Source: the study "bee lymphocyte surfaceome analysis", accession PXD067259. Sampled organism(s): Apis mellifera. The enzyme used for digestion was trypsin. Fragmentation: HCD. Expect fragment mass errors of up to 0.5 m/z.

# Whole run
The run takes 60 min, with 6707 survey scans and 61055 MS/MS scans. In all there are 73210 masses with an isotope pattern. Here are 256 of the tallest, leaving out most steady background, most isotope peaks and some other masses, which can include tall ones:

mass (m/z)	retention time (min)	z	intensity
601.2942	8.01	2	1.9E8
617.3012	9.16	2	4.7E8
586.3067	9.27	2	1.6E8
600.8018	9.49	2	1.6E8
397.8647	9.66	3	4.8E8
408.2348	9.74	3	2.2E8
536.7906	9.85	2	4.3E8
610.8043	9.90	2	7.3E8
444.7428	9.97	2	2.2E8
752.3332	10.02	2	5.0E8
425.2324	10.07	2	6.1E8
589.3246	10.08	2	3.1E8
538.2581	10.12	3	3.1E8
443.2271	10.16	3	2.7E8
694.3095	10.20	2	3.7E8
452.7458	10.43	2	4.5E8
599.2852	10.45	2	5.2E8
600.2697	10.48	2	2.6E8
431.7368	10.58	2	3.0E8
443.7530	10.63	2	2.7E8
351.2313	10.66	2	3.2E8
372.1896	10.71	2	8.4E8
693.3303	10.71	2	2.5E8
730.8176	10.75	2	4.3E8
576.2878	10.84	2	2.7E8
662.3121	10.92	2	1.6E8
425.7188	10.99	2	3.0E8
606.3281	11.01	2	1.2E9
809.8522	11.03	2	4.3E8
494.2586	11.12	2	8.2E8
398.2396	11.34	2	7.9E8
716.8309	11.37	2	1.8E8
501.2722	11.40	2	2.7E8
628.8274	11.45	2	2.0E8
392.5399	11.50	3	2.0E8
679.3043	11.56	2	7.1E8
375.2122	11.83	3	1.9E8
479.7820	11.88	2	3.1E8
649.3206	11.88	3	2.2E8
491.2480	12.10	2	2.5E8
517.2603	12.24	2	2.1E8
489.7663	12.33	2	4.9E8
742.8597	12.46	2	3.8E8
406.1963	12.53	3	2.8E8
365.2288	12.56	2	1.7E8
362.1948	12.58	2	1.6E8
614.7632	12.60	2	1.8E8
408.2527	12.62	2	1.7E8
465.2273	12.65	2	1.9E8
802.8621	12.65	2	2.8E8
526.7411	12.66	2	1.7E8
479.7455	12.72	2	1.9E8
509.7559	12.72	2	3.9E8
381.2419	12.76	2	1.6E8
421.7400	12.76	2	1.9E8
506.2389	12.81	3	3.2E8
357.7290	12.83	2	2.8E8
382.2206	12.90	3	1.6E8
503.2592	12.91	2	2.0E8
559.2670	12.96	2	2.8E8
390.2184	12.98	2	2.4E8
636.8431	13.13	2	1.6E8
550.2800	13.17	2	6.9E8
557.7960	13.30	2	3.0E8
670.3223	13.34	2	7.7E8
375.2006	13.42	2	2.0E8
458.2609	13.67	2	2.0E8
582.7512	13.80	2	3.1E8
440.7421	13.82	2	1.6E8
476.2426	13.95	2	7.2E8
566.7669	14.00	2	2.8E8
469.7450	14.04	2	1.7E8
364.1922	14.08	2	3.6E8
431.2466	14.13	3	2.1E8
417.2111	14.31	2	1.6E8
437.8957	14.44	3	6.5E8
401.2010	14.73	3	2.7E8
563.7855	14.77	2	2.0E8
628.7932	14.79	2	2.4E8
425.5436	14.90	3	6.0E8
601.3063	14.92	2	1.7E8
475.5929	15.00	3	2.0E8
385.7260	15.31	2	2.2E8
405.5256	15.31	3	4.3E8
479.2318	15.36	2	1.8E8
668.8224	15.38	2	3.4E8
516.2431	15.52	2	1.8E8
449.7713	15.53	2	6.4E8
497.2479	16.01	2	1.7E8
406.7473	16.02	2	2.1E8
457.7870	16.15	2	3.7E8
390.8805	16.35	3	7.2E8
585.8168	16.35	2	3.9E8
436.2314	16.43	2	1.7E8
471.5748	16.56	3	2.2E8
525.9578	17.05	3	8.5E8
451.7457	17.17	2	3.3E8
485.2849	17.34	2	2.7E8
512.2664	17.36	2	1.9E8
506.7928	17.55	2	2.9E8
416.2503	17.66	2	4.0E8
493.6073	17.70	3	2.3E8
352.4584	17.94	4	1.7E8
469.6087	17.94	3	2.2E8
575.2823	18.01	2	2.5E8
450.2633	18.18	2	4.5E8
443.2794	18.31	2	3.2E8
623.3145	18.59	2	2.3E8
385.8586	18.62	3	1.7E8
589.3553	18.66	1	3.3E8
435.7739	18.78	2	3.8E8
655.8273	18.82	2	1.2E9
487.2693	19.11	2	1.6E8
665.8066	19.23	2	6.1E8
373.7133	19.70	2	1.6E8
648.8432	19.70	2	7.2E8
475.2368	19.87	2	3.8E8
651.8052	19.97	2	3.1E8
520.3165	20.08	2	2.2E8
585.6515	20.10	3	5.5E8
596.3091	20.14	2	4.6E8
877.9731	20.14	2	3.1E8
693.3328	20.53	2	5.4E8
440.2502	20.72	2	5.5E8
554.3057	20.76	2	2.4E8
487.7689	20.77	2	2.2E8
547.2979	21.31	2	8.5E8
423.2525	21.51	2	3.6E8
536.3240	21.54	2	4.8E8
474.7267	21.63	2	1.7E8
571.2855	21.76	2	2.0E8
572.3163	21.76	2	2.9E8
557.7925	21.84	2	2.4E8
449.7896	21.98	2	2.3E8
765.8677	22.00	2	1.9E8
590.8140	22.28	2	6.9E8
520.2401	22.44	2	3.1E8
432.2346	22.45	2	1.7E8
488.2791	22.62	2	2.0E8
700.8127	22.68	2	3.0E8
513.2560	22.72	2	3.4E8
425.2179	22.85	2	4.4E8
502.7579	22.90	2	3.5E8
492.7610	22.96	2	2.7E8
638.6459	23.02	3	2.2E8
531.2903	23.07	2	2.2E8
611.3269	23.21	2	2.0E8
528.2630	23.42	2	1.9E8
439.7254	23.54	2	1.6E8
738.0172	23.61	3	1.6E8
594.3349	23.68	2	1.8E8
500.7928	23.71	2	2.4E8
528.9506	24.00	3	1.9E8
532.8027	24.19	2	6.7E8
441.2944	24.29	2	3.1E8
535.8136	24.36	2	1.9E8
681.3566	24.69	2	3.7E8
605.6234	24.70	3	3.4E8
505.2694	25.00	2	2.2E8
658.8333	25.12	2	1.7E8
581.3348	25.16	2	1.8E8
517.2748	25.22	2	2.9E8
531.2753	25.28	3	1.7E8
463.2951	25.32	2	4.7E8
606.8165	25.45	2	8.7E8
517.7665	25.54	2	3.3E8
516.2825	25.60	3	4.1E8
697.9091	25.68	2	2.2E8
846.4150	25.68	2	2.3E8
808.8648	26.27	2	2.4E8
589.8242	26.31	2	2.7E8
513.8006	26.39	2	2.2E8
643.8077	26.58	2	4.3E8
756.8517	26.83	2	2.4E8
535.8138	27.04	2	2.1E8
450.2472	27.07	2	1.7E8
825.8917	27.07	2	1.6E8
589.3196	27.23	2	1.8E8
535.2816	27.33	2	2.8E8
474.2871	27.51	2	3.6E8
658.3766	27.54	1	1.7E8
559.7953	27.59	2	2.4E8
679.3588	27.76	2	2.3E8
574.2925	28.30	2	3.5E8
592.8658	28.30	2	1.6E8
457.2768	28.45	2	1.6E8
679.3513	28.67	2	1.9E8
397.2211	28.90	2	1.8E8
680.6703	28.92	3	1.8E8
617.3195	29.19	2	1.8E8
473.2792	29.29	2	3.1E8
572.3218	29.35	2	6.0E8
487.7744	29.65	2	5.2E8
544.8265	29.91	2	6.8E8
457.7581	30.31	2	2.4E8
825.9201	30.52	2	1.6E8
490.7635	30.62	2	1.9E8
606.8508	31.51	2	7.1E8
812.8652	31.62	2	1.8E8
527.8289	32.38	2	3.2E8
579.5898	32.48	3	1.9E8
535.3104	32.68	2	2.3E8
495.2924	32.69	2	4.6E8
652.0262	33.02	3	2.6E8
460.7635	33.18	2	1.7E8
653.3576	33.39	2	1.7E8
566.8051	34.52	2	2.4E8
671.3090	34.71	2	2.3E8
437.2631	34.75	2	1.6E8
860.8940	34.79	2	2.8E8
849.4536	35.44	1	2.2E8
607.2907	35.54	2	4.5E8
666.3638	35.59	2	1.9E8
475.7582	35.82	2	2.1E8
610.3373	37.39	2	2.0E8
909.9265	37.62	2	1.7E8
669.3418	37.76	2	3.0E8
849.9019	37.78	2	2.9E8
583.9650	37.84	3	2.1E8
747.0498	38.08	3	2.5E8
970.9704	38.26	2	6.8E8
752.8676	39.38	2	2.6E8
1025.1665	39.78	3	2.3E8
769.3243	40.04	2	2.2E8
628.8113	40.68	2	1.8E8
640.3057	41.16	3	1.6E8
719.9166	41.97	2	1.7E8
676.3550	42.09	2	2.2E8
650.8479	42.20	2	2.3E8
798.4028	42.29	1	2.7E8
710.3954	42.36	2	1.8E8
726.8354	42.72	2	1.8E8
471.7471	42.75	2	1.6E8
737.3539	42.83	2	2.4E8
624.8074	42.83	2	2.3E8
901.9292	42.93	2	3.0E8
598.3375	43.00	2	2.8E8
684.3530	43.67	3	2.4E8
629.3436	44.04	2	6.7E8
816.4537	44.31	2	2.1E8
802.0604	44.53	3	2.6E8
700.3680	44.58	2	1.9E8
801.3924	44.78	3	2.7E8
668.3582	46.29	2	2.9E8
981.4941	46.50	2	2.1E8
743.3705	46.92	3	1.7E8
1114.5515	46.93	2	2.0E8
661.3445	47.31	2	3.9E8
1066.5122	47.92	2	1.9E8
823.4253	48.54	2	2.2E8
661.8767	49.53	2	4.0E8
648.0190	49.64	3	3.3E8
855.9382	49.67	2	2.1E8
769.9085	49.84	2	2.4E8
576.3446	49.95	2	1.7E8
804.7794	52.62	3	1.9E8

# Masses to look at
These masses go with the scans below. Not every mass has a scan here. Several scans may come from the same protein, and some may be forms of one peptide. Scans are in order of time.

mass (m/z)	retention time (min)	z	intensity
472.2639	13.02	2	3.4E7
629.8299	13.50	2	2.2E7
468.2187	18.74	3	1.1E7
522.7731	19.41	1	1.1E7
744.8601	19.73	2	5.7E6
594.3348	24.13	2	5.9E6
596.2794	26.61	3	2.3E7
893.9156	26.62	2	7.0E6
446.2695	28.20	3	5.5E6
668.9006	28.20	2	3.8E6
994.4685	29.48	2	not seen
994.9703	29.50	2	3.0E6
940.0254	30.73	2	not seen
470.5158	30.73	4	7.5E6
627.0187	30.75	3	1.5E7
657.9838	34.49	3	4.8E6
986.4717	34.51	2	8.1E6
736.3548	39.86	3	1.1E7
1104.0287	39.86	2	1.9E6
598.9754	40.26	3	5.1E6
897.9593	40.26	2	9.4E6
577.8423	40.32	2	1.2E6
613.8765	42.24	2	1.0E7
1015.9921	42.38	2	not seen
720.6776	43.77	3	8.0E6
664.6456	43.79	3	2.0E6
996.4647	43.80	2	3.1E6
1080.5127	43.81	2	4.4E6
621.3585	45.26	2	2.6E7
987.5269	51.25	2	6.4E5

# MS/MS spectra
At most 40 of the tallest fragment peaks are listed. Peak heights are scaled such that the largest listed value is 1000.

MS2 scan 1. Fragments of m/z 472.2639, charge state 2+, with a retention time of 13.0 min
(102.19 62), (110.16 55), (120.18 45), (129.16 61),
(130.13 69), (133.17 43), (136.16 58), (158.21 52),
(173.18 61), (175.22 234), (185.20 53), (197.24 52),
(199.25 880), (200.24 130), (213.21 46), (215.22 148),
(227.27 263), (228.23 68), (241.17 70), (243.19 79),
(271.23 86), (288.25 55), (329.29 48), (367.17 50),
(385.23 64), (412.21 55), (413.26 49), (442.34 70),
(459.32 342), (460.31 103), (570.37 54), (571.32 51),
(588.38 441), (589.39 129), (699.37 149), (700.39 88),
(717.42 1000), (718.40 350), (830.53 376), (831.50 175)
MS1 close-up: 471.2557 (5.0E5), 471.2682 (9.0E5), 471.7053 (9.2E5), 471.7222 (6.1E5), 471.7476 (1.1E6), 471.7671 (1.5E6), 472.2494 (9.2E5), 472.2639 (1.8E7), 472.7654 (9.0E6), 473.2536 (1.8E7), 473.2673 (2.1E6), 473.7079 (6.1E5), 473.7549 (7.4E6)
Interpreted peaks: 175.22 = y1 +R; 288.25 = y2 +L; 459.32 = y4 +GN; 588.38 = y5 +E; 717.42 = y6 +E; 830.53 = y7 +L; 227.27 = b2 +IL; 158.21 = y1-17; 271.23 = y2-17; 385.23 = y3-17; 442.34 = y4-17; 570.37 = y5-18; 699.37 = y6-18; 199.25 = a2; 460.31 = y4 iso1; 589.39 = y5 iso1; 718.40 = y6 iso1; 831.50 = y7 iso1
Matches: {"ILEEGNLR": "almost certain, 99%"}
From: Nucleolar protein 58 (413935, A0A7M7GVE0)

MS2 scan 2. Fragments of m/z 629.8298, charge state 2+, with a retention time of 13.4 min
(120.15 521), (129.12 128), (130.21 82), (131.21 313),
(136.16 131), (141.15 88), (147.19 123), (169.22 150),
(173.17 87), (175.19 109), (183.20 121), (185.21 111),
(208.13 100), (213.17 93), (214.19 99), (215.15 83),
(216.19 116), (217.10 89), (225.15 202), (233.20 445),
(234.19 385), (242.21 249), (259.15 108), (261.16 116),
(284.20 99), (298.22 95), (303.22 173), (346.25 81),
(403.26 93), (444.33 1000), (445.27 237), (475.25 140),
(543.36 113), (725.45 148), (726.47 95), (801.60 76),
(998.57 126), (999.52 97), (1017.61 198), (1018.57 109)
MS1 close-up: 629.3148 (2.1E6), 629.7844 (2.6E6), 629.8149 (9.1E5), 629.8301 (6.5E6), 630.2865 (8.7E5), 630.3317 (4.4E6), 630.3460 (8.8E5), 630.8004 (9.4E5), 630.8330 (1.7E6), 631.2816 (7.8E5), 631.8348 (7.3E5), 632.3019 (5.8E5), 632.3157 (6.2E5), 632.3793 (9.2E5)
Interpreted peaks: 147.19 = y1 +K; 444.33 = y4 +PIS; 543.36 = y5 +V; 801.60 = y7 +EE; 1017.61 = y9 +SE; 242.21 = b2 +IQ; 129.12 = y1-18; 216.19 = y2-18; 225.15 = b2-17; 214.19 = a2; 445.27 = y4 iso1; 1018.57 = y9 iso1
Matches: {"IQSEEEVPISK": "almost certain, 99%"}
From: Nucleolar protein 58 (413935, A0A7M7GVE0)

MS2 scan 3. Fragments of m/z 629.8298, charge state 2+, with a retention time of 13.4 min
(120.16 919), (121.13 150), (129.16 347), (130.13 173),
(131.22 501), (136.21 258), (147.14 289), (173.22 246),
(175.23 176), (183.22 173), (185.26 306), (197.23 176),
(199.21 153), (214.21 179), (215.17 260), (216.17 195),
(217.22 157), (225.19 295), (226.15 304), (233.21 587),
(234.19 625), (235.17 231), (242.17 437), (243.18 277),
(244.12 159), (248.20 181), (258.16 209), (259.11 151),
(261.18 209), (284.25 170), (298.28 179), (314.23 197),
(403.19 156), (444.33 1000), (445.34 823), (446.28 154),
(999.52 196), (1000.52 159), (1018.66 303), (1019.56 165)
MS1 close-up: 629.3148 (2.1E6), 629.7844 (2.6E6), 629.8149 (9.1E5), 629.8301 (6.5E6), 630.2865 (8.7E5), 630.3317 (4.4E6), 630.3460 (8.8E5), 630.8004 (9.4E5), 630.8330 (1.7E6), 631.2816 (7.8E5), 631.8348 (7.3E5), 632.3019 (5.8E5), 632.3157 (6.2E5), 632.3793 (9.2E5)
Same precursor as scan 2 and at about the same time. Shared peaks include that scan's b2, y1 and y4.
Interpreted peaks: 147.14 = y1 +K; 234.19 = y2 +S; 444.33 = y4 +PI; 242.17 = b2 +IQ; 129.16 = y1-18; 999.52 = y9-18; 225.19 = b2-17; 214.21 = a2; 1000.52 = y9-18 iso1
Matches: {"IQSEEEVPISK": "highly likely, 90%"}
From: Nucleolar protein 58 (413935, A0A7M7GVE0)

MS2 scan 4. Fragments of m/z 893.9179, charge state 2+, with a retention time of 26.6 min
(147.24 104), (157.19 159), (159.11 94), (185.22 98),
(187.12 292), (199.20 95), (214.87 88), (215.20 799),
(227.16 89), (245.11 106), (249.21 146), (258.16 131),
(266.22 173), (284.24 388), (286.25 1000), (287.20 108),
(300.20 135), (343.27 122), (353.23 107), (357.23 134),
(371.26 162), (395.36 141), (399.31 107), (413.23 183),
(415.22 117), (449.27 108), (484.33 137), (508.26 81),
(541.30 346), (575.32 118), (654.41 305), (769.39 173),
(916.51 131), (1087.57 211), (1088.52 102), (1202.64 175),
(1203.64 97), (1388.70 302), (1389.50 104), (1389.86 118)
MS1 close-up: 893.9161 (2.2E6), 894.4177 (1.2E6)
Interpreted peaks: 147.24 = y1 +K; 284.24 = y2 +H; 413.23 = y3 +E; 484.33 = y4 +A; 541.30 = y5 +G; 654.41 = y6 +L; 769.39 = y7 +D; 916.51 = y8 +F; 1087.57 = y10 +GN; 1202.64 = y11 +D; 1388.70 = y13 +GE; 215.20 = b2 +VD; 286.25 = b3 +A; 399.31 = b4 +L; 266.22 = y2-18; 395.36 = y3-18; 187.12 = a2; 258.16 = a3; 371.26 = a4; 1088.52 = y10 iso1; 1203.64 = y11 iso1; 1389.50 = y13 iso1
Matches: {"VDALGEDGNFDLGAEHK": "almost certain, 99%"}
From: Nucleolar protein 58 (413935, A0A7M7GVE0)

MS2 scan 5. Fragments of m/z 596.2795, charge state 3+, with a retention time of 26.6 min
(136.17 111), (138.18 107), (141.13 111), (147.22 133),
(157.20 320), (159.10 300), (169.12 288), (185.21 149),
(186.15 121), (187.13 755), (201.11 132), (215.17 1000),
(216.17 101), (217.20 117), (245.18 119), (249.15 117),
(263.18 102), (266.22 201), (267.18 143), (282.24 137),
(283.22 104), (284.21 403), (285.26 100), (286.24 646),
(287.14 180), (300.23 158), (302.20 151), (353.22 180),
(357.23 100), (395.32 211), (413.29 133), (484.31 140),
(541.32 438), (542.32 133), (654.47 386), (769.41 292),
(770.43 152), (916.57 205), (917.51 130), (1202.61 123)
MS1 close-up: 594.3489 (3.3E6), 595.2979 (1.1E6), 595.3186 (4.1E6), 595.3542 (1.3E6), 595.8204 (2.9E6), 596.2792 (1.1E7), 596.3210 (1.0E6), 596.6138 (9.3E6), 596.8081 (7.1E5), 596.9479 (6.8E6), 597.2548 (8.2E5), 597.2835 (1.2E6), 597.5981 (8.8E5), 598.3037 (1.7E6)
Same neutral mass as scan 4, at another charge and at about the same time. Shared peaks include that scan's y2, y3, y4, y5, y6, y7, y8 and y11.
Interpreted peaks: 147.22 = y1 +K; 284.21 = y2 +H; 413.29 = y3 +E; 484.31 = y4 +A; 541.32 = y5 +G; 654.47 = y6 +L; 769.41 = y7 +D; 916.57 = y8 +F; 1202.61 = y11 +DGN; 215.17 = b2 +VD; 286.24 = b3 +A; 266.22 = y2-18; 395.32 = y3-18; 187.13 = a2; 542.32 = y5 iso1; 770.43 = y7 iso1; 917.51 = y8 iso1
Matches: {"VDALGEDGNFDLGAEHK": "almost certain, 99%"}
From: Nucleolar protein 58 (413935, A0A7M7GVE0)

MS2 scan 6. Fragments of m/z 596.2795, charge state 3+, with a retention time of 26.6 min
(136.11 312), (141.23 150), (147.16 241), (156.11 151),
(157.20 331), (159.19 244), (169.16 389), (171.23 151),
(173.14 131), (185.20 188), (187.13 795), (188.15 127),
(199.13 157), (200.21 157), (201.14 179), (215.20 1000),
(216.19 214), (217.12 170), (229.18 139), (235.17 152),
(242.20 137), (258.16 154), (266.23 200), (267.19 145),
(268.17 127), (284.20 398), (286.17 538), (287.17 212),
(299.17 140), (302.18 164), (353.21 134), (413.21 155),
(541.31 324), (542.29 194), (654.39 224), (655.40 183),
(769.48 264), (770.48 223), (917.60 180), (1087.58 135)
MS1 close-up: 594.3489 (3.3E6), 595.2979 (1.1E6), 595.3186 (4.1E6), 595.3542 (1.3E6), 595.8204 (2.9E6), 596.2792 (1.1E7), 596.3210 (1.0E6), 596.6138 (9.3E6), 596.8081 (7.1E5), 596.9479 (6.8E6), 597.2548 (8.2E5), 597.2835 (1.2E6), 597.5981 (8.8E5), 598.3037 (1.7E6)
Same precursor as scan 5 and at about the same time. Recurring here: scan 5's b2, b3, y1, y2, y3, y5, y6 and y7.
Interpreted peaks: 147.16 = y1 +K; 284.20 = y2 +H; 413.21 = y3 +E; 541.31 = y5 +GA; 654.39 = y6 +L; 769.48 = y7 +D; 1087.58 = y10 +GNF; 215.20 = b2 +VD; 286.17 = b3 +A; 200.21 = b4^2+ +L; 266.23 = y2-18; 187.13 = a2; 258.16 = a3
Matches: {"VDALGEDGNFDLGAEHK": "almost certain, 99%"}
From: Nucleolar protein 58 (413935, A0A7M7GVE0)

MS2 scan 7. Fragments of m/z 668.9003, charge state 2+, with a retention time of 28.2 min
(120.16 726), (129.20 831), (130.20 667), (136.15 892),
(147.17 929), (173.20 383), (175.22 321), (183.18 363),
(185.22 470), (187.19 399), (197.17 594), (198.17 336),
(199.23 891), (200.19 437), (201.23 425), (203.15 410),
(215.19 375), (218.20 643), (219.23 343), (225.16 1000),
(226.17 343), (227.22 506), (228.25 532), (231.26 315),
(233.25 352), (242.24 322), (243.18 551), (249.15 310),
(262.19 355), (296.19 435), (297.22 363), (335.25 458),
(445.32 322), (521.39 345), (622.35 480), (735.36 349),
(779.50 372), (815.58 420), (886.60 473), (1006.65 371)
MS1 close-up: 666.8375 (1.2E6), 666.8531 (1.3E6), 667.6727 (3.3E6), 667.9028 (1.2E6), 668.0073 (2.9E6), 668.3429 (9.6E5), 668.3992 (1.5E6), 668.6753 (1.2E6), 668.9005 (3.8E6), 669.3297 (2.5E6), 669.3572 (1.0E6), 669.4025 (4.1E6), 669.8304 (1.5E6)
Interpreted peaks: 147.17 = y1 +K; 218.20 = y2 +A; 445.32 = y4 +NL; 815.58 = y8; 886.60 = y9 +A; 227.22 = b2 +LI; 779.50 = b8; 1006.65 = b10 +IN; 199.23 = a2
Matches: {"LISHAGSLINLAK": "almost certain, 99%"}
From: Nucleolar protein 58 (413935, A0A7M7GVE0)

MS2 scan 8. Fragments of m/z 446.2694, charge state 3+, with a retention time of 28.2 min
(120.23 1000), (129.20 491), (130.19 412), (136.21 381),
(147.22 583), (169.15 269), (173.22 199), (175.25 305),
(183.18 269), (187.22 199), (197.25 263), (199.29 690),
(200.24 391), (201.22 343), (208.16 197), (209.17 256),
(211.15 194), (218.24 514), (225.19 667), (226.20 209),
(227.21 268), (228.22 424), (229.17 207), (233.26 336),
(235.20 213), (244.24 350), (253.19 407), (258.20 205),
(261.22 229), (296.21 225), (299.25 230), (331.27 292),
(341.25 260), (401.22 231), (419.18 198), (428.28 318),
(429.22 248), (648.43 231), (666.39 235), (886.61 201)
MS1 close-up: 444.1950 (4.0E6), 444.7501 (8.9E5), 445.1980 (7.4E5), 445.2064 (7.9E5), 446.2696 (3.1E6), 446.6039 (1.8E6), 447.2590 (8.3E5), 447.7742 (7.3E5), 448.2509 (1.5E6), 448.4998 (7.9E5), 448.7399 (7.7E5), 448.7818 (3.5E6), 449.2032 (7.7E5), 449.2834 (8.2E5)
The same neutral mass as scan 7, in a different charge state and at about the same time. Recurring here: that scan's b2, y1, y2 and y9.
Interpreted peaks: 147.22 = y1 +K; 218.24 = y2 +A; 331.27 = y3 +L; 886.61 = y9; 227.21 = b2 +LI; 666.39 = b7; 129.20 = y1-18; 428.28 = y4-17; 209.17 = b2-18; 296.21 = b3-18; 648.43 = b7-18; 199.29 = a2
Matches: {"LISHAGSLINLAK": "almost certain, 99%"}
From: Nucleolar protein 58 (413935, A0A7M7GVE0)

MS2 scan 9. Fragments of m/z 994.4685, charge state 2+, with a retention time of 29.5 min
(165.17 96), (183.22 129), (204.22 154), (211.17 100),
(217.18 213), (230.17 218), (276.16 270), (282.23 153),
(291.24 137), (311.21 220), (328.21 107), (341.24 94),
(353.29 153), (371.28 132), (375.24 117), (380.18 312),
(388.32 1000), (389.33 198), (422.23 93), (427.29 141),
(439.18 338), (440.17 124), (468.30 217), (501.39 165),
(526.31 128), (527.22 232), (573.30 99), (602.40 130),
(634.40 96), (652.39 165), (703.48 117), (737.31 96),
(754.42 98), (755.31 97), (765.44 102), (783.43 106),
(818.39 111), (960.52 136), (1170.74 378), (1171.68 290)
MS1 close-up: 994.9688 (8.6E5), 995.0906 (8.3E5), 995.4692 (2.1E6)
Interpreted peaks: 204.22 = y2 +GK; 291.24 = y3 +S; 388.32 = y4 +P; 501.39 = y5 +L; 602.40 = y6 +T; 703.48 = y7 +T; 960.52 = y10 +AAD; 1170.74 = y12 +PI; 217.18 = b2 +SE; 380.18 = b3 +Y; 527.22 = b4 +M[+15.9949]; 818.39 = b6 +QY; 371.28 = y4-17; 389.33 = y4 iso1; 1171.68 = y12 iso1
Matches: {"SEYM[+15.9949]QYPIAADTTLPSGK": "almost certain, 99%"}
From: Nucleolar protein 58 (413935, A0A7M7GVE0)

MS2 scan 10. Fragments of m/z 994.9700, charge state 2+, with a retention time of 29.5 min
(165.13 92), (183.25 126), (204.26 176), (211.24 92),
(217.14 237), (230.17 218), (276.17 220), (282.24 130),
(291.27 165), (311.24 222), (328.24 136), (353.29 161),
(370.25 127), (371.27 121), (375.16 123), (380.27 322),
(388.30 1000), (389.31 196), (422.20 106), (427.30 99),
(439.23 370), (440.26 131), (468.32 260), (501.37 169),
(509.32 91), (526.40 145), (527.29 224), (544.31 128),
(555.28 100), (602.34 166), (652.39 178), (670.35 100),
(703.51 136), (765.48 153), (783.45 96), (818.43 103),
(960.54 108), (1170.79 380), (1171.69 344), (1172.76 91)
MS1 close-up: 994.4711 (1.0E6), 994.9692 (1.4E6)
Interpreted peaks: 204.26 = y2 +GK; 291.27 = y3 +S; 388.30 = y4 +P; 501.37 = y5 +L; 602.34 = y6 +T; 703.51 = y7 +T; 960.54 = y10 +AAD; 1170.79 = y12 +PI; 217.14 = b2 +SE; 380.27 = b3 +Y; 527.29 = b4 +M[+15.9949]; 370.25 = y4-18; 509.32 = b4-18; 818.43 = b6 or y8; 389.31 = y4 iso1; 1171.69 = y12 iso1
Matches: {"SEYM[+15.9949]QYPIAADTTLPSGK isolated at M+1": "almost certain, 99%"}
From: Nucleolar protein 58 (413935, A0A7M7GVE0)

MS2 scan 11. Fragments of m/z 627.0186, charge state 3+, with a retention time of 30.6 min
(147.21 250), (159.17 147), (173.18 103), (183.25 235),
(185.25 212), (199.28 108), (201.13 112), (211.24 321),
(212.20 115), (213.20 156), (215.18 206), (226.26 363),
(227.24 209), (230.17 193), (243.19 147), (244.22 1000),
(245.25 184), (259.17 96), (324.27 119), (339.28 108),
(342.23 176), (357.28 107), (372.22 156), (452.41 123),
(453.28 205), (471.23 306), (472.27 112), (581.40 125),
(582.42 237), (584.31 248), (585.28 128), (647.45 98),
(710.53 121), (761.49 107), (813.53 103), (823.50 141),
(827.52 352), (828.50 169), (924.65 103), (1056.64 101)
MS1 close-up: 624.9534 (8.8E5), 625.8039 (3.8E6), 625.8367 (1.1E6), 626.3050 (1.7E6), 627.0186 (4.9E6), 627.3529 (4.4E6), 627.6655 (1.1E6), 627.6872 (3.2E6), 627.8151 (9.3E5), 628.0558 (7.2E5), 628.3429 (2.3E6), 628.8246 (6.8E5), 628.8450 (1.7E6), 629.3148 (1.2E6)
Interpreted peaks: 147.21 = y1 +K; 244.22 = y2 +P; 357.28 = y3 +I; 827.52 = y7; 1056.64 = y9 +TK; 226.26 = b2 +KP; 339.28 = b3 +L; 452.41 = b4 +I; 581.40 = b5 +E; 710.53 = b6 +E; 823.50 = b7 +I; 924.65 = b8 +T; 828.50 = y7 iso1
Matches: {"KPLIEEITKPDEEIPK": "almost certain, 99%"}
From: Nucleolar protein 58 (413935, A0A7M7GVE0)

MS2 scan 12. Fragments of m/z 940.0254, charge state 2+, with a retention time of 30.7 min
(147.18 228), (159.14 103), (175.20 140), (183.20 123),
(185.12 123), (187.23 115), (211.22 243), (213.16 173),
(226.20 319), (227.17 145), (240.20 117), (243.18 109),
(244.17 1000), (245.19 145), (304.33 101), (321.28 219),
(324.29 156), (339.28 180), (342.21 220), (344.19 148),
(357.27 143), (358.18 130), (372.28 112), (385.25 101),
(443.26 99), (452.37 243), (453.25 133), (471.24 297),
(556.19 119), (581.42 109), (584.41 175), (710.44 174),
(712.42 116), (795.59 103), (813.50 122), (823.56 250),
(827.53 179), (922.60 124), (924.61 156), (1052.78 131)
The same neutral mass as scan 11, at another charge and at about the same time. Shared peaks include that scan's b4, b5, b6, b7, b8, y1, y2 and y3.
Interpreted peaks: 147.18 = y1 +K; 244.17 = y2 +P; 357.27 = y3 +I; 226.20 = b2 +KP; 339.28 = b3 +L; 452.37 = b4 +I; 581.42 = b5 +E; 710.44 = b6 +E; 823.56 = b7 +I; 924.61 = b8 +T; 1052.78 = b9 +K; 712.42 = y6-18; 321.28 = b3-18; 795.59 = a7; 827.53 = y7 or y14^2+
Matches: {"KPLIEEITKPDEEIPK": "almost certain, 98%"}
From: Nucleolar protein 58 (413935, A0A7M7GVE0)

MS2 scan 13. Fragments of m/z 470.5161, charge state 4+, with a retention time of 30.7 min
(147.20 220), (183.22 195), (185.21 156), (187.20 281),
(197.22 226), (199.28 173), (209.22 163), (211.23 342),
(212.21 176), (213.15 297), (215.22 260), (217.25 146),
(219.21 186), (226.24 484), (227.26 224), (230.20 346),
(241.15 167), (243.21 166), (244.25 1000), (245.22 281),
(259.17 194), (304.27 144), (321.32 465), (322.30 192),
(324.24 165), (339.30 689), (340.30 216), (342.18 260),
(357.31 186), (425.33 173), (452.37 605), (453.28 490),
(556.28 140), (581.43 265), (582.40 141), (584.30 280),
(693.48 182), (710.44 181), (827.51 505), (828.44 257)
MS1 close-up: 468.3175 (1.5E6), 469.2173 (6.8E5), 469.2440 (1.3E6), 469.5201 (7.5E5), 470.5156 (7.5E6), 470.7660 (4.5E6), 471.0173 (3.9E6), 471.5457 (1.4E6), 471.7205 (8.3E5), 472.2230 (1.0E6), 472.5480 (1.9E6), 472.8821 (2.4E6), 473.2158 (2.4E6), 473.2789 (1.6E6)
The same neutral mass as scan 12, in a different charge state and at about the same time. Shared peaks include that scan's b2, b3, b4, b5, b6, y1, y2 and y3.
Interpreted peaks: 147.20 = y1 +K; 244.25 = y2 +P; 357.31 = y3 +I; 827.51 = y7; 226.24 = b2 +KP; 339.30 = b3 +L; 452.37 = b4 +I; 581.43 = b5 +E; 710.44 = b6 +E; 209.22 = b2-17; 321.32 = b3-18; 693.48 = b6-17; 828.44 = y7 iso1
Matches: {"KPLIEEITKPDEEIPK": "almost certain, 99%"}
From: Nucleolar protein 58 (413935, A0A7M7GVE0)

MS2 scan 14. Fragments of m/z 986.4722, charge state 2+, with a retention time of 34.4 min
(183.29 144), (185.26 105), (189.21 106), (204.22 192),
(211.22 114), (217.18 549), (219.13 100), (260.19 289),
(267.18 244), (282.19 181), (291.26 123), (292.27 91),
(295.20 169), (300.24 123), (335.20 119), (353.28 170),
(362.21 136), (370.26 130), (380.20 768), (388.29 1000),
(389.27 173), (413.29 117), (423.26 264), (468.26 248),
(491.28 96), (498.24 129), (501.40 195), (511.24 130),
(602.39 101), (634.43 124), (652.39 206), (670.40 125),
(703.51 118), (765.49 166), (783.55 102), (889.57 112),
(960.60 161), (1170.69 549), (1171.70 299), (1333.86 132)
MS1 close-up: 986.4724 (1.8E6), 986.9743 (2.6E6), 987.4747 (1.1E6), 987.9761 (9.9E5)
Compared with scan 9, this peptide measures about 15.99 Da lighter. The peaks in common include scan 9's y2, y3, y4, y5, y6, y7, y10 and y12. Moved by the same mass: scan 9's b4 to 511.24.
Interpreted peaks: 204.22 = y2 +GK; 291.26 = y3 +S; 388.29 = y4 +P; 501.40 = y5 +L; 602.39 = y6 +T; 703.51 = y7 +T; 889.57 = y9 +AD; 960.60 = y10 +A; 1170.69 = y12 +PI; 1333.86 = y13 +Y; 217.18 = b2 +SE; 380.20 = b3 +Y; 511.24 = b4 +M; 370.26 = y4-18; 362.21 = b3-18; 189.21 = a2; 389.27 = y4 iso1; 1171.70 = y12 iso1
Matches: {"SEYMQYPIAADTTLPSGK": "almost certain, 99%"}
From: Nucleolar protein 58 (413935, A0A7M7GVE0)

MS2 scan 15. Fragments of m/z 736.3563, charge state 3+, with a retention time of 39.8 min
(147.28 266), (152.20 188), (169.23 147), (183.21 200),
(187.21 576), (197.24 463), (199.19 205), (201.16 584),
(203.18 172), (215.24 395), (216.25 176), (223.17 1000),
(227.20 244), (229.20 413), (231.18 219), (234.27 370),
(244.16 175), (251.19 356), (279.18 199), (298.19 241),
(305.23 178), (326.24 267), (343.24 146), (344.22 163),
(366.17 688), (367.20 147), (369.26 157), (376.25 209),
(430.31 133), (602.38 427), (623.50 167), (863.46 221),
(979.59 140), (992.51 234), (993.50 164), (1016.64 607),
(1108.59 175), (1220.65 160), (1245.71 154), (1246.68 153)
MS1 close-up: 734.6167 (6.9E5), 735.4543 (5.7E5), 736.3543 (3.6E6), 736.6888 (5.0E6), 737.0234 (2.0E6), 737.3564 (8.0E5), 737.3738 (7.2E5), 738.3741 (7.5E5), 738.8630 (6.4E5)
Interpreted peaks: 147.28 = y1 +K; 234.27 = y2 +S; 305.23 = y3 +A; 376.25 = y4 +A; 602.38 = y6 +PE; 979.59 = y9 +FET; 1108.59 = y10 +E; 1245.71 = y11 +H; 623.50 = y11^2+; 215.24 = b2 +LT; 344.22 = b3 +E; 197.24 = b2-18; 326.24 = b3-18; 187.21 = a2
Matches: {"LTEVENLYHEFETPEAASK": "almost certain, 99%"}
From: Nucleolar protein 58 (413935, A0A7M7GVE0)

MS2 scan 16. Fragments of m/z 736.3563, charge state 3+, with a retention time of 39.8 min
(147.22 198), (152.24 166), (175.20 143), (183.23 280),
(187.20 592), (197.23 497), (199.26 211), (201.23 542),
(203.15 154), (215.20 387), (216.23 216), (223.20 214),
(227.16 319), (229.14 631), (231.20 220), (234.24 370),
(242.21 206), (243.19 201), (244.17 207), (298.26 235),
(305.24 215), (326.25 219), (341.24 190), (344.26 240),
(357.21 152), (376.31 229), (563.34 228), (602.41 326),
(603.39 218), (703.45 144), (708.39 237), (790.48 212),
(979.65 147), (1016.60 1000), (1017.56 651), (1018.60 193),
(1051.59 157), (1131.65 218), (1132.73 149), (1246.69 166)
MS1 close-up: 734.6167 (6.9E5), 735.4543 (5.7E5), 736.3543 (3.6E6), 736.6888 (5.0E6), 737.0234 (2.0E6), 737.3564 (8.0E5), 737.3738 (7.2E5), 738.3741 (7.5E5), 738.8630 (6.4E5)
Same precursor as scan 15 and at about the same time. The peaks in common include scan 15's b2, b3, y1, y2, y3, y4, y6 and y9.
Interpreted peaks: 147.22 = y1 +K; 234.24 = y2 +S; 305.24 = y3 +A; 376.31 = y4 +A; 602.41 = y6 +PE; 703.45 = y7 +T; 979.65 = y9 +FE; 215.20 = b2 +LT; 344.26 = b3 +E; 197.23 = b2-18; 326.25 = b3-18; 187.20 = a2
Matches: {"LTEVENLYHEFETPEAASK": "almost certain, 99%"}
From: Nucleolar protein 58 (413935, A0A7M7GVE0)

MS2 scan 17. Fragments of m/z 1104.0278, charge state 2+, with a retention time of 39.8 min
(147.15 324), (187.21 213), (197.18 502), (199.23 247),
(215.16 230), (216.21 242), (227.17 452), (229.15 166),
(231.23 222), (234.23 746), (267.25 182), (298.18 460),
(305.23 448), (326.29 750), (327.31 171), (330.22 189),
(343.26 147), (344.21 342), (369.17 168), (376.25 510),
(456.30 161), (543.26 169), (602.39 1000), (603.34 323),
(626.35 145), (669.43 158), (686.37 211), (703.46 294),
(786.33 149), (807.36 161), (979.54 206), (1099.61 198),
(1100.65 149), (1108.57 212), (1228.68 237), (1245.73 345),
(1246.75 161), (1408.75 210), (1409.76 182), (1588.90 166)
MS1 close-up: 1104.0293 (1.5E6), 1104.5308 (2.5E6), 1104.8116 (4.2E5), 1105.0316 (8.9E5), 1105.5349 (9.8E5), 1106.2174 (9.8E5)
Same neutral mass as scan 15, at another charge and at about the same time. Recurring here: scan 15's y1, y2, y3, y4, y6, y9, y10 and y11.
Interpreted peaks: 147.15 = y1 +K; 234.23 = y2 +S; 305.23 = y3 +A; 376.25 = y4 +A; 602.39 = y6 +PE; 703.46 = y7 +T; 979.54 = y9 +FE; 1108.57 = y10 +E; 1245.73 = y11 +H; 1408.75 = y12 +Y; 215.16 = b2 +LT; 344.21 = b3 +E; 686.37 = b6 +VEN; 1099.61 = b9 +LYH; 1228.68 = b10 +E; 216.21 = y2-18; 197.18 = b2-18; 326.29 = b3-18; 669.43 = b6-17; 187.21 = a2; 603.34 = y6 iso1; 1100.65 = b9 iso1; 1246.75 = y11 iso1; 1409.76 = y12 iso1
Matches: {"LTEVENLYHEFETPEAASK": "almost certain, 99%"}
From: Nucleolar protein 58 (413935, A0A7M7GVE0)

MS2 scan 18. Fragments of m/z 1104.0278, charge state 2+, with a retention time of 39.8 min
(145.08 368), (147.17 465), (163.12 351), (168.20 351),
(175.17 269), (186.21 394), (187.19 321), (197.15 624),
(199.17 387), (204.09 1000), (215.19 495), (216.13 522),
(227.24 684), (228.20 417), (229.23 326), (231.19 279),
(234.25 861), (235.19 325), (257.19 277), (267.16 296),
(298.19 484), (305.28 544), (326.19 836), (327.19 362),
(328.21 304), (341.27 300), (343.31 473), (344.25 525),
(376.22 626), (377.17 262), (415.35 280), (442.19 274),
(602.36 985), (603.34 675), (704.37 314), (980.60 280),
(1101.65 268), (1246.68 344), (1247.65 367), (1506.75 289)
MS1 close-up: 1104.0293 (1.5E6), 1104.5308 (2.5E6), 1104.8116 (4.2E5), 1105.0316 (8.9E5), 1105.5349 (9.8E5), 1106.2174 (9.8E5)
The same precursor as scan 17 and at about the same time. The peaks in common include scan 17's b2, b3, y1, y2, y3, y4 and y6.
Interpreted peaks: 147.17 = y1 +K; 234.25 = y2 +S; 305.28 = y3 +A; 376.22 = y4 +A; 602.36 = y6 +PE; 215.19 = b2 +LT; 344.25 = b3 +E; 197.15 = b2-18; 326.19 = b3-18; 415.35 = a4
Matches: {"LTEVENLYHEFETPEAASK": "highly likely, 90%"}
From: Nucleolar protein 58 (413935, A0A7M7GVE0)

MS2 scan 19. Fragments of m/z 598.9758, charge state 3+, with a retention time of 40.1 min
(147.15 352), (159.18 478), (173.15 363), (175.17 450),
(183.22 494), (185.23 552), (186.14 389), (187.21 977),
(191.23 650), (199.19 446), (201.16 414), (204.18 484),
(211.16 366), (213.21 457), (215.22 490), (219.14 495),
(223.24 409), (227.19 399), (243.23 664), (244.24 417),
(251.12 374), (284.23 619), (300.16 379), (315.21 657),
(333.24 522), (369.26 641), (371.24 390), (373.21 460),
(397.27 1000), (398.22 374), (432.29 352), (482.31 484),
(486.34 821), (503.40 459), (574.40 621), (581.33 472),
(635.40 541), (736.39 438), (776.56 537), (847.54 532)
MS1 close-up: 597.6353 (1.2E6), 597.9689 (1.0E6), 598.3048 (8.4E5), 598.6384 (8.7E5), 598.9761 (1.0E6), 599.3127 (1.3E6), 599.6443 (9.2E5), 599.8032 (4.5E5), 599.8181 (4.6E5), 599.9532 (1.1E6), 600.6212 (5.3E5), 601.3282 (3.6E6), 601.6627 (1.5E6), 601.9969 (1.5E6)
Interpreted peaks: 147.15 = y1 +K; 204.18 = y2 +G; 333.24 = y3 +E; 432.29 = y4 +V; 503.40 = y5 +A; 574.40 = y6 +A; 776.56 = y8 +TT; 847.54 = y9 +A; 219.14 = b2 +FA; 736.39 = b7; 191.23 = a2
Matches: {"FADTTEALVATTAAVEGK": "almost certain, 99%"}
From: Nucleolar protein 58 (413935, A0A7M7GVE0)

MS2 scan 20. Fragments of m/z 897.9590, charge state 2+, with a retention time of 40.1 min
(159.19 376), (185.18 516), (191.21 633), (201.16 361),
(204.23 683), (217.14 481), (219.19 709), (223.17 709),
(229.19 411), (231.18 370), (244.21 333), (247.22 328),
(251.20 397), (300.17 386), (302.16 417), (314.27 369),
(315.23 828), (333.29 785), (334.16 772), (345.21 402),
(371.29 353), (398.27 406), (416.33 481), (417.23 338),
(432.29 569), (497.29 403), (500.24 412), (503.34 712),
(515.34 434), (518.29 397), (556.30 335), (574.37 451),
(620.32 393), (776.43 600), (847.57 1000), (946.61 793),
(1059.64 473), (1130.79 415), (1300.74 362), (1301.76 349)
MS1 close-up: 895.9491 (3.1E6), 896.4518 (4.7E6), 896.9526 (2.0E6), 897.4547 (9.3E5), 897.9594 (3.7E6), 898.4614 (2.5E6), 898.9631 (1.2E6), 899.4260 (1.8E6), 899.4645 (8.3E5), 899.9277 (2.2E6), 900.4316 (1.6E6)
The same neutral mass as scan 19, at another charge and at about the same time. Shared peaks include that scan's b2, y2, y3, y4, y5, y6, y8 and y9.
Interpreted peaks: 204.23 = y2 +GK; 333.29 = y3 +E; 432.29 = y4 +V; 503.34 = y5 +A; 574.37 = y6 +A; 776.43 = y8 +TT; 847.57 = y9 +A; 946.61 = y10 +V; 1059.64 = y11 +L; 1130.79 = y12 +A; 219.19 = b2 +FA; 201.16 = b2-18; 518.29 = b5-18; 191.21 = a2
Matches: {"FADTTEALVATTAAVEGK": "almost certain, 99%"}
From: Nucleolar protein 58 (413935, A0A7M7GVE0)

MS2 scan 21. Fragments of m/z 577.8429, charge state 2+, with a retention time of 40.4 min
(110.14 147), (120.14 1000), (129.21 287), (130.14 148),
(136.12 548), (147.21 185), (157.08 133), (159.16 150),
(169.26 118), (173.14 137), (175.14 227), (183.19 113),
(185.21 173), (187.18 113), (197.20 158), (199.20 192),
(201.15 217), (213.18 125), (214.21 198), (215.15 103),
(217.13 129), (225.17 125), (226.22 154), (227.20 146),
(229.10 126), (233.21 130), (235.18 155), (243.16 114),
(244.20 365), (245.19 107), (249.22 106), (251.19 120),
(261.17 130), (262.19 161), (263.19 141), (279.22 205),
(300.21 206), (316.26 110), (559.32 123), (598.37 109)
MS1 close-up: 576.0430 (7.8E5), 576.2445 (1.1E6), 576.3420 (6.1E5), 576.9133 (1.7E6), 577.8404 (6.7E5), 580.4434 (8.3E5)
Interpreted peaks: 147.21 = y1 +K; 244.20 = y2 +P; 243.16 = y5^2+ +AGL; 598.37 = y6 +L; 226.22 = y2-18; 225.17 = b2-17; 214.21 = a2
Matches: {"QIDSLLAGLPK": "more likely than not, 65%"}
From: Nucleolar protein 58 (413935, A0A7M7GVE0), if the peptide is right

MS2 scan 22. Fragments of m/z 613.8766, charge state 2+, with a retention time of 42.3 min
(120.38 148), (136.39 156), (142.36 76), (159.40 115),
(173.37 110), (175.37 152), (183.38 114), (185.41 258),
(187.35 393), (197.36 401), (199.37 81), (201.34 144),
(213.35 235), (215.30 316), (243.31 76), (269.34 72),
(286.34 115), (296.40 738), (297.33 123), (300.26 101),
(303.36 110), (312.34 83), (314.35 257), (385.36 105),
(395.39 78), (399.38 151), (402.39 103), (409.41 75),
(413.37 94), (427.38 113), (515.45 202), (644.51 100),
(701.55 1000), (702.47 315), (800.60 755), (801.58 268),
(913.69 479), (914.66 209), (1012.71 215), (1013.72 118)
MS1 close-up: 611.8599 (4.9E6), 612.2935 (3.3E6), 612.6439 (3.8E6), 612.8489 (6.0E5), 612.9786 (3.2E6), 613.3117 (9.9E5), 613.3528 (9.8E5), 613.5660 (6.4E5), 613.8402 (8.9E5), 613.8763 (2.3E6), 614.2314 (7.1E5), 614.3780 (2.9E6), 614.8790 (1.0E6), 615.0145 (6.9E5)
Interpreted peaks: 175.37 = y1 +R; 303.36 = y3 +GA; 402.39 = y4 +V; 515.45 = y5 +L; 644.51 = y6 +E; 701.55 = y7 +G; 800.60 = y8 +V; 913.69 = y9 +L; 1012.71 = y10 +V; 215.30 = b2 +LT; 314.35 = b3 +V; 427.38 = b4 +L; 385.36 = y4-17; 197.36 = b2-18; 296.40 = b3-18; 409.41 = b4-18; 187.35 = a2; 286.34 = a3; 399.38 = a4; 702.47 = y7 iso1; 801.58 = y8 iso1; 914.66 = y9 iso1; 1013.72 = y10 iso1
Matches: {"LTVLVGELVGAR": "almost certain, 99%"}
From: Nucleolar protein 58 (413935, A0A7M7GVE0)

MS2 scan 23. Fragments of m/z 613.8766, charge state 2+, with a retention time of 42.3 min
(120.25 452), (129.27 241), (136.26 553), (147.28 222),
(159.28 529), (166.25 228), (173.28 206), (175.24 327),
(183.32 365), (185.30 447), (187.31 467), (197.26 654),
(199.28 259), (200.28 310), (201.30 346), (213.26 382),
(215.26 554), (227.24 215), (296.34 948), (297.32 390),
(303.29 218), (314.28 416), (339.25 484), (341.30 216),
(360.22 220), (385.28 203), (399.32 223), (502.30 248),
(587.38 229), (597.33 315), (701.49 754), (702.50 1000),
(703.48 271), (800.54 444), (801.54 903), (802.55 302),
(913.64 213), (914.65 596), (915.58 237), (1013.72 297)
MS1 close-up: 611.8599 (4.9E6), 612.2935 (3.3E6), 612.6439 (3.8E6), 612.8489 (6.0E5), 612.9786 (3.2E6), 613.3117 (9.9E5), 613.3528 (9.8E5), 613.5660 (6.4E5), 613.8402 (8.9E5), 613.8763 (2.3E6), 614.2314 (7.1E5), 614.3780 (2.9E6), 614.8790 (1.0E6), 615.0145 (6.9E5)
Same precursor as scan 22 and at about the same time. Recurring here: that scan's b2, b3, y1, y3, y7, y8 and y9.
Interpreted peaks: 175.24 = y1 +R; 303.29 = y3 +GA; 701.49 = y7; 800.54 = y8 +V; 913.64 = y9 +L; 215.26 = b2 +LT; 314.28 = b3 +V; 385.28 = y4-17; 197.26 = b2-18; 296.34 = b3-18; 187.31 = a2; 399.32 = a4
Matches: {"LTVLVGELVGAR": "almost certain, 99%"}
From: Nucleolar protein 58 (413935, A0A7M7GVE0)

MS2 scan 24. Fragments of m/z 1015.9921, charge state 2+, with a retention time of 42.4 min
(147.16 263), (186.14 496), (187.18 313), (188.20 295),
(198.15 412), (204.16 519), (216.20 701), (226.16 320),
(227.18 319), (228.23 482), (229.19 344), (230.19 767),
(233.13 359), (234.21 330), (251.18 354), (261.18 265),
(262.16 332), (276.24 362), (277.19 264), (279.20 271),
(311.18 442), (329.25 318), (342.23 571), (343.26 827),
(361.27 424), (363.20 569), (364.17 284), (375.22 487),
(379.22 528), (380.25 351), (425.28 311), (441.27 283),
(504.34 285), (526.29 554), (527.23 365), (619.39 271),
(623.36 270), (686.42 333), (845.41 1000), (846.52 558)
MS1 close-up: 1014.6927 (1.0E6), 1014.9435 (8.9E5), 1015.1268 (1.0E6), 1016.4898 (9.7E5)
Interpreted peaks: 147.16 = y1 +K; 276.24 = y2 +E; 504.34 = y4 +VE; 619.39 = y5 +D; 216.20 = b2 +NT; 329.25 = b3 +I; 198.15 = b2-18; 311.18 = b3-18; 425.28 = b4-18; 845.41 = y7 or b8
Matches: {"NTINSDLSDILPEDVEEK": "highly likely, 90%"}
From: Nucleolar protein 58 (413935, A0A7M7GVE0)

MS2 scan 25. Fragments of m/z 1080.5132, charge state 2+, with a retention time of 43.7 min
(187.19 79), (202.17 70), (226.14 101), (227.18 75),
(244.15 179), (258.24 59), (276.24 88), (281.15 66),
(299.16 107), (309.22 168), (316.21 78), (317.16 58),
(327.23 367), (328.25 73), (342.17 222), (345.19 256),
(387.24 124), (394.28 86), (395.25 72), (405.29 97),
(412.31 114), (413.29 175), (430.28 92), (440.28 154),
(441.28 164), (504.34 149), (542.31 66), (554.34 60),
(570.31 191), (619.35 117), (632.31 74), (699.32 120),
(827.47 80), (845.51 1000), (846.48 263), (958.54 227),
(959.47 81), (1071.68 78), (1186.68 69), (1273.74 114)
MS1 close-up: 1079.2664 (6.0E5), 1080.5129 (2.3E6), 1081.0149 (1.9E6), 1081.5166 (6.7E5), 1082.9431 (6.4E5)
Compared with scan 24, the neutral mass is about 129.04 Da heavier. Recurring here: that scan's y2, y4 and y5. Shifted by that mass: that scan's b2 to 345.19 (b3 here).
Interpreted peaks: 276.24 = y2 +EK; 405.29 = y3 +E; 504.34 = y4 +V; 619.35 = y5 +D; 845.51 = y7 +PE; 958.54 = y8 +L; 1186.68 = y10 +DI; 1273.74 = y11 +S; 244.15 = b2 +EN; 345.19 = b3 +T; 258.24 = y2-18; 387.24 = y3-18; 827.47 = y7-18; 226.14 = b2-18; 327.23 = b3-18; 440.28 = b4-18; 441.28 = b4-17; 554.34 = b5-18; 430.28 = a4; 846.48 = y7 iso1; 959.47 = y8 iso1
Matches: {"ENTINSDLSDILPEDVEEK": "almost certain, 99%"}
From: Nucleolar protein 58 (413935, A0A7M7GVE0)

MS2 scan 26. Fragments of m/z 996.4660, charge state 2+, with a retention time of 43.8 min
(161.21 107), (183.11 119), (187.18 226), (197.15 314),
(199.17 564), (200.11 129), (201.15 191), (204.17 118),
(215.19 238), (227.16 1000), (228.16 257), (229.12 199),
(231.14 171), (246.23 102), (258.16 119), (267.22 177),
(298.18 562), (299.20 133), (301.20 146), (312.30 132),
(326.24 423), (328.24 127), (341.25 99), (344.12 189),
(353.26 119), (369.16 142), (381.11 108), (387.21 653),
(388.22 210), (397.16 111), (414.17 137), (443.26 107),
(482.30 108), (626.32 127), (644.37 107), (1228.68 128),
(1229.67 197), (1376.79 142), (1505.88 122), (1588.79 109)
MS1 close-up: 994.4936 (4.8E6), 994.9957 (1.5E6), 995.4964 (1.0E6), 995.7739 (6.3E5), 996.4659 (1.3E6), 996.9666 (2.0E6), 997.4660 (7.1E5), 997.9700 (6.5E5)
Relative to scan 17, the neutral mass is about 215.12 Da lighter. Shared peaks include that scan's b2, b3 and b10. Shifted by that mass: scan 17's y4 to 161.21 (y2 here), y6 to 387.21 (y4 here).
Interpreted peaks: 161.21 = y2 +AA; 387.21 = y4 +PE; 215.19 = b2 +LT; 344.12 = b3 +E; 443.26 = b4 +V; 1228.68 = b10; 369.16 = y4-18; 197.15 = b2-18; 326.24 = b3-18; 1588.79 = b13-17; 187.18 = a2; 388.22 = y4 iso1
Matches: {"LTEVENLYHEFETPEAA": "highly likely, 90%"}
From: Nucleolar protein 58 (413935, A0A7M7GVE0)

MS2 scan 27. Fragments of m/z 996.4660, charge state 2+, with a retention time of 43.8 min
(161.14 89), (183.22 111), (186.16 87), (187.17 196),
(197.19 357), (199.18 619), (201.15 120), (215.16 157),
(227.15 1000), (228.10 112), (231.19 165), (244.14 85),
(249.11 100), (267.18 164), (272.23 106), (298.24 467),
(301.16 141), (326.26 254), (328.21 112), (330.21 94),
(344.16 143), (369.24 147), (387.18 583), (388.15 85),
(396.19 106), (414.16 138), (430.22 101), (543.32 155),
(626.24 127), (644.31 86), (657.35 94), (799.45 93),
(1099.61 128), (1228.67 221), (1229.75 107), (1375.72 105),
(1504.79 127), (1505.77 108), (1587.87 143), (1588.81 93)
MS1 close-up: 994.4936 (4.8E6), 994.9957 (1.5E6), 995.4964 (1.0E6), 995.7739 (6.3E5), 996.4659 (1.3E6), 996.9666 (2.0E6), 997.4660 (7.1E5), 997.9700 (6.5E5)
The same precursor as scan 26 and at about the same time. Recurring here: scan 26's b2, b3, b10, y2 and y4.
Interpreted peaks: 161.14 = y2 +AA; 387.18 = y4 +PE; 215.16 = b2 +LT; 344.16 = b3 +E; 799.45 = b7; 1099.61 = b9 +YH; 1228.67 = b10 +E; 1375.72 = b11 +F; 1504.79 = b12 +E; 272.23 = y3-18; 369.24 = y4-18; 197.19 = b2-18; 326.26 = b3-18; 187.17 = a2; 388.15 = y4 iso1; 1229.75 = b10 iso1; 1505.77 = b12 iso1
Matches: {"LTEVENLYHEFETPEAA": "almost certain, 99%"}
From: Nucleolar protein 58 (413935, A0A7M7GVE0)

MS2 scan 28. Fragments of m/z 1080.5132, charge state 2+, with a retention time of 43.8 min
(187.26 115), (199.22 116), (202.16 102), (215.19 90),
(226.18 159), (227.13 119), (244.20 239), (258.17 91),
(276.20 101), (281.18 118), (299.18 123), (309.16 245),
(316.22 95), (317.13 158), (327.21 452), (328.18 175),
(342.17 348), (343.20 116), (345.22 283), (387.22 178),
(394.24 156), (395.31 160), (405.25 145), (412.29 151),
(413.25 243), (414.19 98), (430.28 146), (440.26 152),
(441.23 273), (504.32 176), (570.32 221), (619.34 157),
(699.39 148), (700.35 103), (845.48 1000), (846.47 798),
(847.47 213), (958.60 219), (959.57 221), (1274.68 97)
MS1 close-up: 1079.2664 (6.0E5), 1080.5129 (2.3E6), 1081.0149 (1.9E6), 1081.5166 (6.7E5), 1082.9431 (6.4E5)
Same precursor as scan 25 and at about the same time. The peaks in common include that scan's b2, b3, y2, y3, y4, y5, y7 and y8.
Interpreted peaks: 276.20 = y2 +EK; 405.25 = y3 +E; 504.32 = y4 +V; 619.34 = y5 +D; 845.48 = y7 +PE; 958.60 = y8 +L; 244.20 = b2 +EN; 345.22 = b3 +T; 258.17 = y2-18; 387.22 = y3-18; 226.18 = b2-18; 327.21 = b3-18; 440.26 = b4-18; 441.23 = b4-17; 317.13 = a3; 430.28 = a4
Matches: {"ENTINSDLSDILPEDVEEK": "highly likely, 90%"}
From: Nucleolar protein 58 (413935, A0A7M7GVE0)

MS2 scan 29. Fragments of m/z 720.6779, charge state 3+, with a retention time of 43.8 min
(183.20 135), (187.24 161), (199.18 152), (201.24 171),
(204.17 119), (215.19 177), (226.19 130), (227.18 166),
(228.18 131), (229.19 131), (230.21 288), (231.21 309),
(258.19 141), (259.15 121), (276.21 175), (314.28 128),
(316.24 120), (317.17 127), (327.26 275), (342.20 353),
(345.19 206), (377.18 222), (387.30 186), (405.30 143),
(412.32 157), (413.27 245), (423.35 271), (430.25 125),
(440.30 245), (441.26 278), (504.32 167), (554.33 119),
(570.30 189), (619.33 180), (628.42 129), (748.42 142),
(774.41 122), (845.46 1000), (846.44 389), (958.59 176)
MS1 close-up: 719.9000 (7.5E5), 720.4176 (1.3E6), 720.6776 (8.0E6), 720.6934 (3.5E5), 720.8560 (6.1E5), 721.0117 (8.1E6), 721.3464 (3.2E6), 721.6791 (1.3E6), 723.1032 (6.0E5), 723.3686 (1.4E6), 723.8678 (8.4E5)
Same neutral mass as scan 25, in a different charge state and at about the same time. Recurring here: scan 25's b3, y2, y3, y4, y5, y7 and y8.
Interpreted peaks: 276.21 = y2 +EK; 405.30 = y3 +E; 504.32 = y4 +V; 619.33 = y5 +D; 748.42 = y6 +E; 845.46 = y7 +P; 423.35 = y7^2+; 958.59 = y8 +L; 345.19 = b3 +ENT; 774.41 = b7; 258.19 = y2-18; 226.19 = b2-18; 327.26 = b3-18; 440.30 = b4-18; 441.26 = b4-17; 554.33 = b5-18; 317.17 = a3; 430.25 = a4; 846.44 = y7 iso1
Matches: {"ENTINSDLSDILPEDVEEK": "almost certain, 99%"}
From: Nucleolar protein 58 (413935, A0A7M7GVE0)

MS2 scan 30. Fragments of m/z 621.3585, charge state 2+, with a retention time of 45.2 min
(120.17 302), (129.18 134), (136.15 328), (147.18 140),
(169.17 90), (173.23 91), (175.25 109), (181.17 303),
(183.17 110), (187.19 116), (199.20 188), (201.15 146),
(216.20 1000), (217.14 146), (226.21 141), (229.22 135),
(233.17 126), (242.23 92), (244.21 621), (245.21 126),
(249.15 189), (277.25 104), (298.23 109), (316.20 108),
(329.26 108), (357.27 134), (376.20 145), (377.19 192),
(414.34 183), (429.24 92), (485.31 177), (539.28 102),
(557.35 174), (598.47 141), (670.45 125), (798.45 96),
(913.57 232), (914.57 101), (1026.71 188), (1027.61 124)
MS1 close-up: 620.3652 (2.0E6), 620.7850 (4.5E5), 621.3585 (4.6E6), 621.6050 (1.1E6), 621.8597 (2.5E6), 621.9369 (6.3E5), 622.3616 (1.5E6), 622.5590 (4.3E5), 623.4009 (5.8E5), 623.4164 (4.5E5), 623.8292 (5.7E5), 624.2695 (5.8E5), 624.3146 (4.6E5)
Interpreted peaks: 147.18 = y1 +K; 244.21 = y2 +P; 357.27 = y3 +L; 414.34 = y4 +G; 485.31 = y5 +A; 598.47 = y6 +L; 798.45 = y8 +SL; 913.57 = y9 +D; 1026.71 = y10 +I; 216.20 = b2 +SQ; 329.26 = b3 +I; 129.18 = y1-18; 226.21 = y2-18; 199.20 = b2-17; 914.57 = y9 iso1; 1027.61 = y10 iso1
Matches: {"SQIDSLLAGLPK": "almost certain, 99%"}
From: Nucleolar protein 58 (413935, A0A7M7GVE0)

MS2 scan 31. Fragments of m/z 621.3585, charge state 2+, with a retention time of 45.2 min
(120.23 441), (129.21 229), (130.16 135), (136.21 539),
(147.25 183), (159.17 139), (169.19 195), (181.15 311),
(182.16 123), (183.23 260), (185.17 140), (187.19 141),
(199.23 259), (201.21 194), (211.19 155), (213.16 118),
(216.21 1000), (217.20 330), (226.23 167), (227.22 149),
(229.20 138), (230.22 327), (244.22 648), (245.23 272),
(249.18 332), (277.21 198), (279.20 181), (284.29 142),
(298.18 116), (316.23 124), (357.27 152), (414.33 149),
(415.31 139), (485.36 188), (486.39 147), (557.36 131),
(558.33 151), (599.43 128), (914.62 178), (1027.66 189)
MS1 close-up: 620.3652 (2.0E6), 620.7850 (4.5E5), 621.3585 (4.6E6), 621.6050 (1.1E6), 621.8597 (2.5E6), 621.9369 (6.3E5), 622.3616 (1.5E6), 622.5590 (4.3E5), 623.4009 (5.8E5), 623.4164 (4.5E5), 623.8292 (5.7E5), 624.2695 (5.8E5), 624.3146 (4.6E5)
The same precursor as scan 30 and at about the same time. Shared peaks include that scan's b2, y1, y2, y3, y4 and y5.
Interpreted peaks: 147.25 = y1 +K; 244.22 = y2 +P; 357.27 = y3 +L; 414.33 = y4 +G; 485.36 = y5 +A; 216.21 = b2 +SQ; 129.21 = y1-18; 226.23 = y2-18
Matches: {"SQIDSLLAGLPK": "almost certain, 99%"}
From: Nucleolar protein 58 (413935, A0A7M7GVE0)

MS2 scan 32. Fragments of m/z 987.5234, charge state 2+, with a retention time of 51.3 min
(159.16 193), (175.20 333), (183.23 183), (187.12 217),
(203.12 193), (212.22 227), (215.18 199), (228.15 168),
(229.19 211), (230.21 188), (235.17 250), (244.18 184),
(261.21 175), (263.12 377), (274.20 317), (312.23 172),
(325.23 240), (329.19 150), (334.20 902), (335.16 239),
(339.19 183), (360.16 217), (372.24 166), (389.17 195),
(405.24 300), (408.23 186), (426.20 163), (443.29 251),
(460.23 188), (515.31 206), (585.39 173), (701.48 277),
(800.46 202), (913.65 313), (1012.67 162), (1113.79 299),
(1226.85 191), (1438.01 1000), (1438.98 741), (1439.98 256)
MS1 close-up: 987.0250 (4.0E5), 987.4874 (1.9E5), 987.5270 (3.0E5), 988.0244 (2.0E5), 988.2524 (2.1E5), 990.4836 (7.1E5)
Interpreted peaks: 175.20 = y1 +R; 515.31 = y5; 701.48 = y7 +GE; 800.46 = y8 +V; 913.65 = y9 +L; 1012.67 = y10 +V; 1113.79 = y11 +T; 1226.85 = y12 +L; 1438.01 = y14 +PN; 263.12 = b2 +MM; 334.20 = b3 +A; 228.15 = y2-18; 229.19 = y2-17; 235.17 = a2; 1438.98 = y14 iso1
Matches: {"MMAMAPNLTVLVGELVGAR isolated at M+1": "almost certain, 99%"}
From: Nucleolar protein 58 (413935, A0A7M7GVE0)

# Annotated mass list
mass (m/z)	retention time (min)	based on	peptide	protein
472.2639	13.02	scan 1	ILEEGNLR	Nucleolar protein 58 (A0A7M7GVE0)
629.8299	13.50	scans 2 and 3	IQSEEEVPISK	Nucleolar protein 58 (A0A7M7GVE0)
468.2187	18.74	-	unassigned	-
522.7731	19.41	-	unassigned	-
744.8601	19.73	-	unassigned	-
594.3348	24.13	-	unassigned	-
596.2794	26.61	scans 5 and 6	VDALGEDGNFDLGAEHK	Nucleolar protein 58 (A0A7M7GVE0)
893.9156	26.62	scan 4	VDALGEDGNFDLGAEHK	Nucleolar protein 58 (A0A7M7GVE0)
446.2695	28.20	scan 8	LISHAGSLINLAK	Nucleolar protein 58 (A0A7M7GVE0)
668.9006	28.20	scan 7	LISHAGSLINLAK	Nucleolar protein 58 (A0A7M7GVE0)
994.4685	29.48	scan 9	SEYM[+15.9949]QYPIAADTTLPSGK	Nucleolar protein 58 (A0A7M7GVE0)
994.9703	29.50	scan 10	SEYM[+15.9949]QYPIAADTTLPSGK isolated at M+1	Nucleolar protein 58 (A0A7M7GVE0)
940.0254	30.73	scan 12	KPLIEEITKPDEEIPK	Nucleolar protein 58 (A0A7M7GVE0)
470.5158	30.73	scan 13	KPLIEEITKPDEEIPK	Nucleolar protein 58 (A0A7M7GVE0)
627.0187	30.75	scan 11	KPLIEEITKPDEEIPK	Nucleolar protein 58 (A0A7M7GVE0)
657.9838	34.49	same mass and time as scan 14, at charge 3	SEYMQYPIAADTTLPSGK	Nucleolar protein 58 (A0A7M7GVE0)
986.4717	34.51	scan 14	SEYMQYPIAADTTLPSGK	Nucleolar protein 58 (A0A7M7GVE0)
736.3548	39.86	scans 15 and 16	LTEVENLYHEFETPEAASK	Nucleolar protein 58 (A0A7M7GVE0)
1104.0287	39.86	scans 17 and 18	LTEVENLYHEFETPEAASK	Nucleolar protein 58 (A0A7M7GVE0)
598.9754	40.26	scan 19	FADTTEALVATTAAVEGK	Nucleolar protein 58 (A0A7M7GVE0)
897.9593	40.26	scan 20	FADTTEALVATTAAVEGK	Nucleolar protein 58 (A0A7M7GVE0)
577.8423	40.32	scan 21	QIDSLLAGLPK (uncertain)	Nucleolar protein 58 (A0A7M7GVE0), if the peptide is right
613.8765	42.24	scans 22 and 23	LTVLVGELVGAR	Nucleolar protein 58 (A0A7M7GVE0)
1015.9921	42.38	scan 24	NTINSDLSDILPEDVEEK	Nucleolar protein 58 (A0A7M7GVE0)
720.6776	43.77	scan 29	ENTINSDLSDILPEDVEEK	Nucleolar protein 58 (A0A7M7GVE0)
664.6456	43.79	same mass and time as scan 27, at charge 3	LTEVENLYHEFETPEAA	Nucleolar protein 58 (A0A7M7GVE0)
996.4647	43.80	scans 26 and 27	LTEVENLYHEFETPEAA	Nucleolar protein 58 (A0A7M7GVE0)
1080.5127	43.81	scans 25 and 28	ENTINSDLSDILPEDVEEK	Nucleolar protein 58 (A0A7M7GVE0)
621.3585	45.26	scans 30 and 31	SQIDSLLAGLPK	Nucleolar protein 58 (A0A7M7GVE0)
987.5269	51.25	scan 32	MMAMAPNLTVLVGELVGAR isolated at M+1	Nucleolar protein 58 (A0A7M7GVE0)

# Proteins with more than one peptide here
- Scans 1, 2, 3, 4, 5, 6, 7, 8, 9, 10, 11, 12, 13, 14, 15, 16, 17, 18, 19, 20, 22, 23, 24, 25, 26, 27, 28, 29, 30, 31 and 32: 14 peptides of Nucleolar protein 58 (413935, A0A7M7GVE0). These scans cover residues 22-40, 50-67, 121-132, 215-233, 279-310, 372-388, 397-404, 423-440, 450-465 and 483-493 of its 578 residues. Scan 21 may belong here too.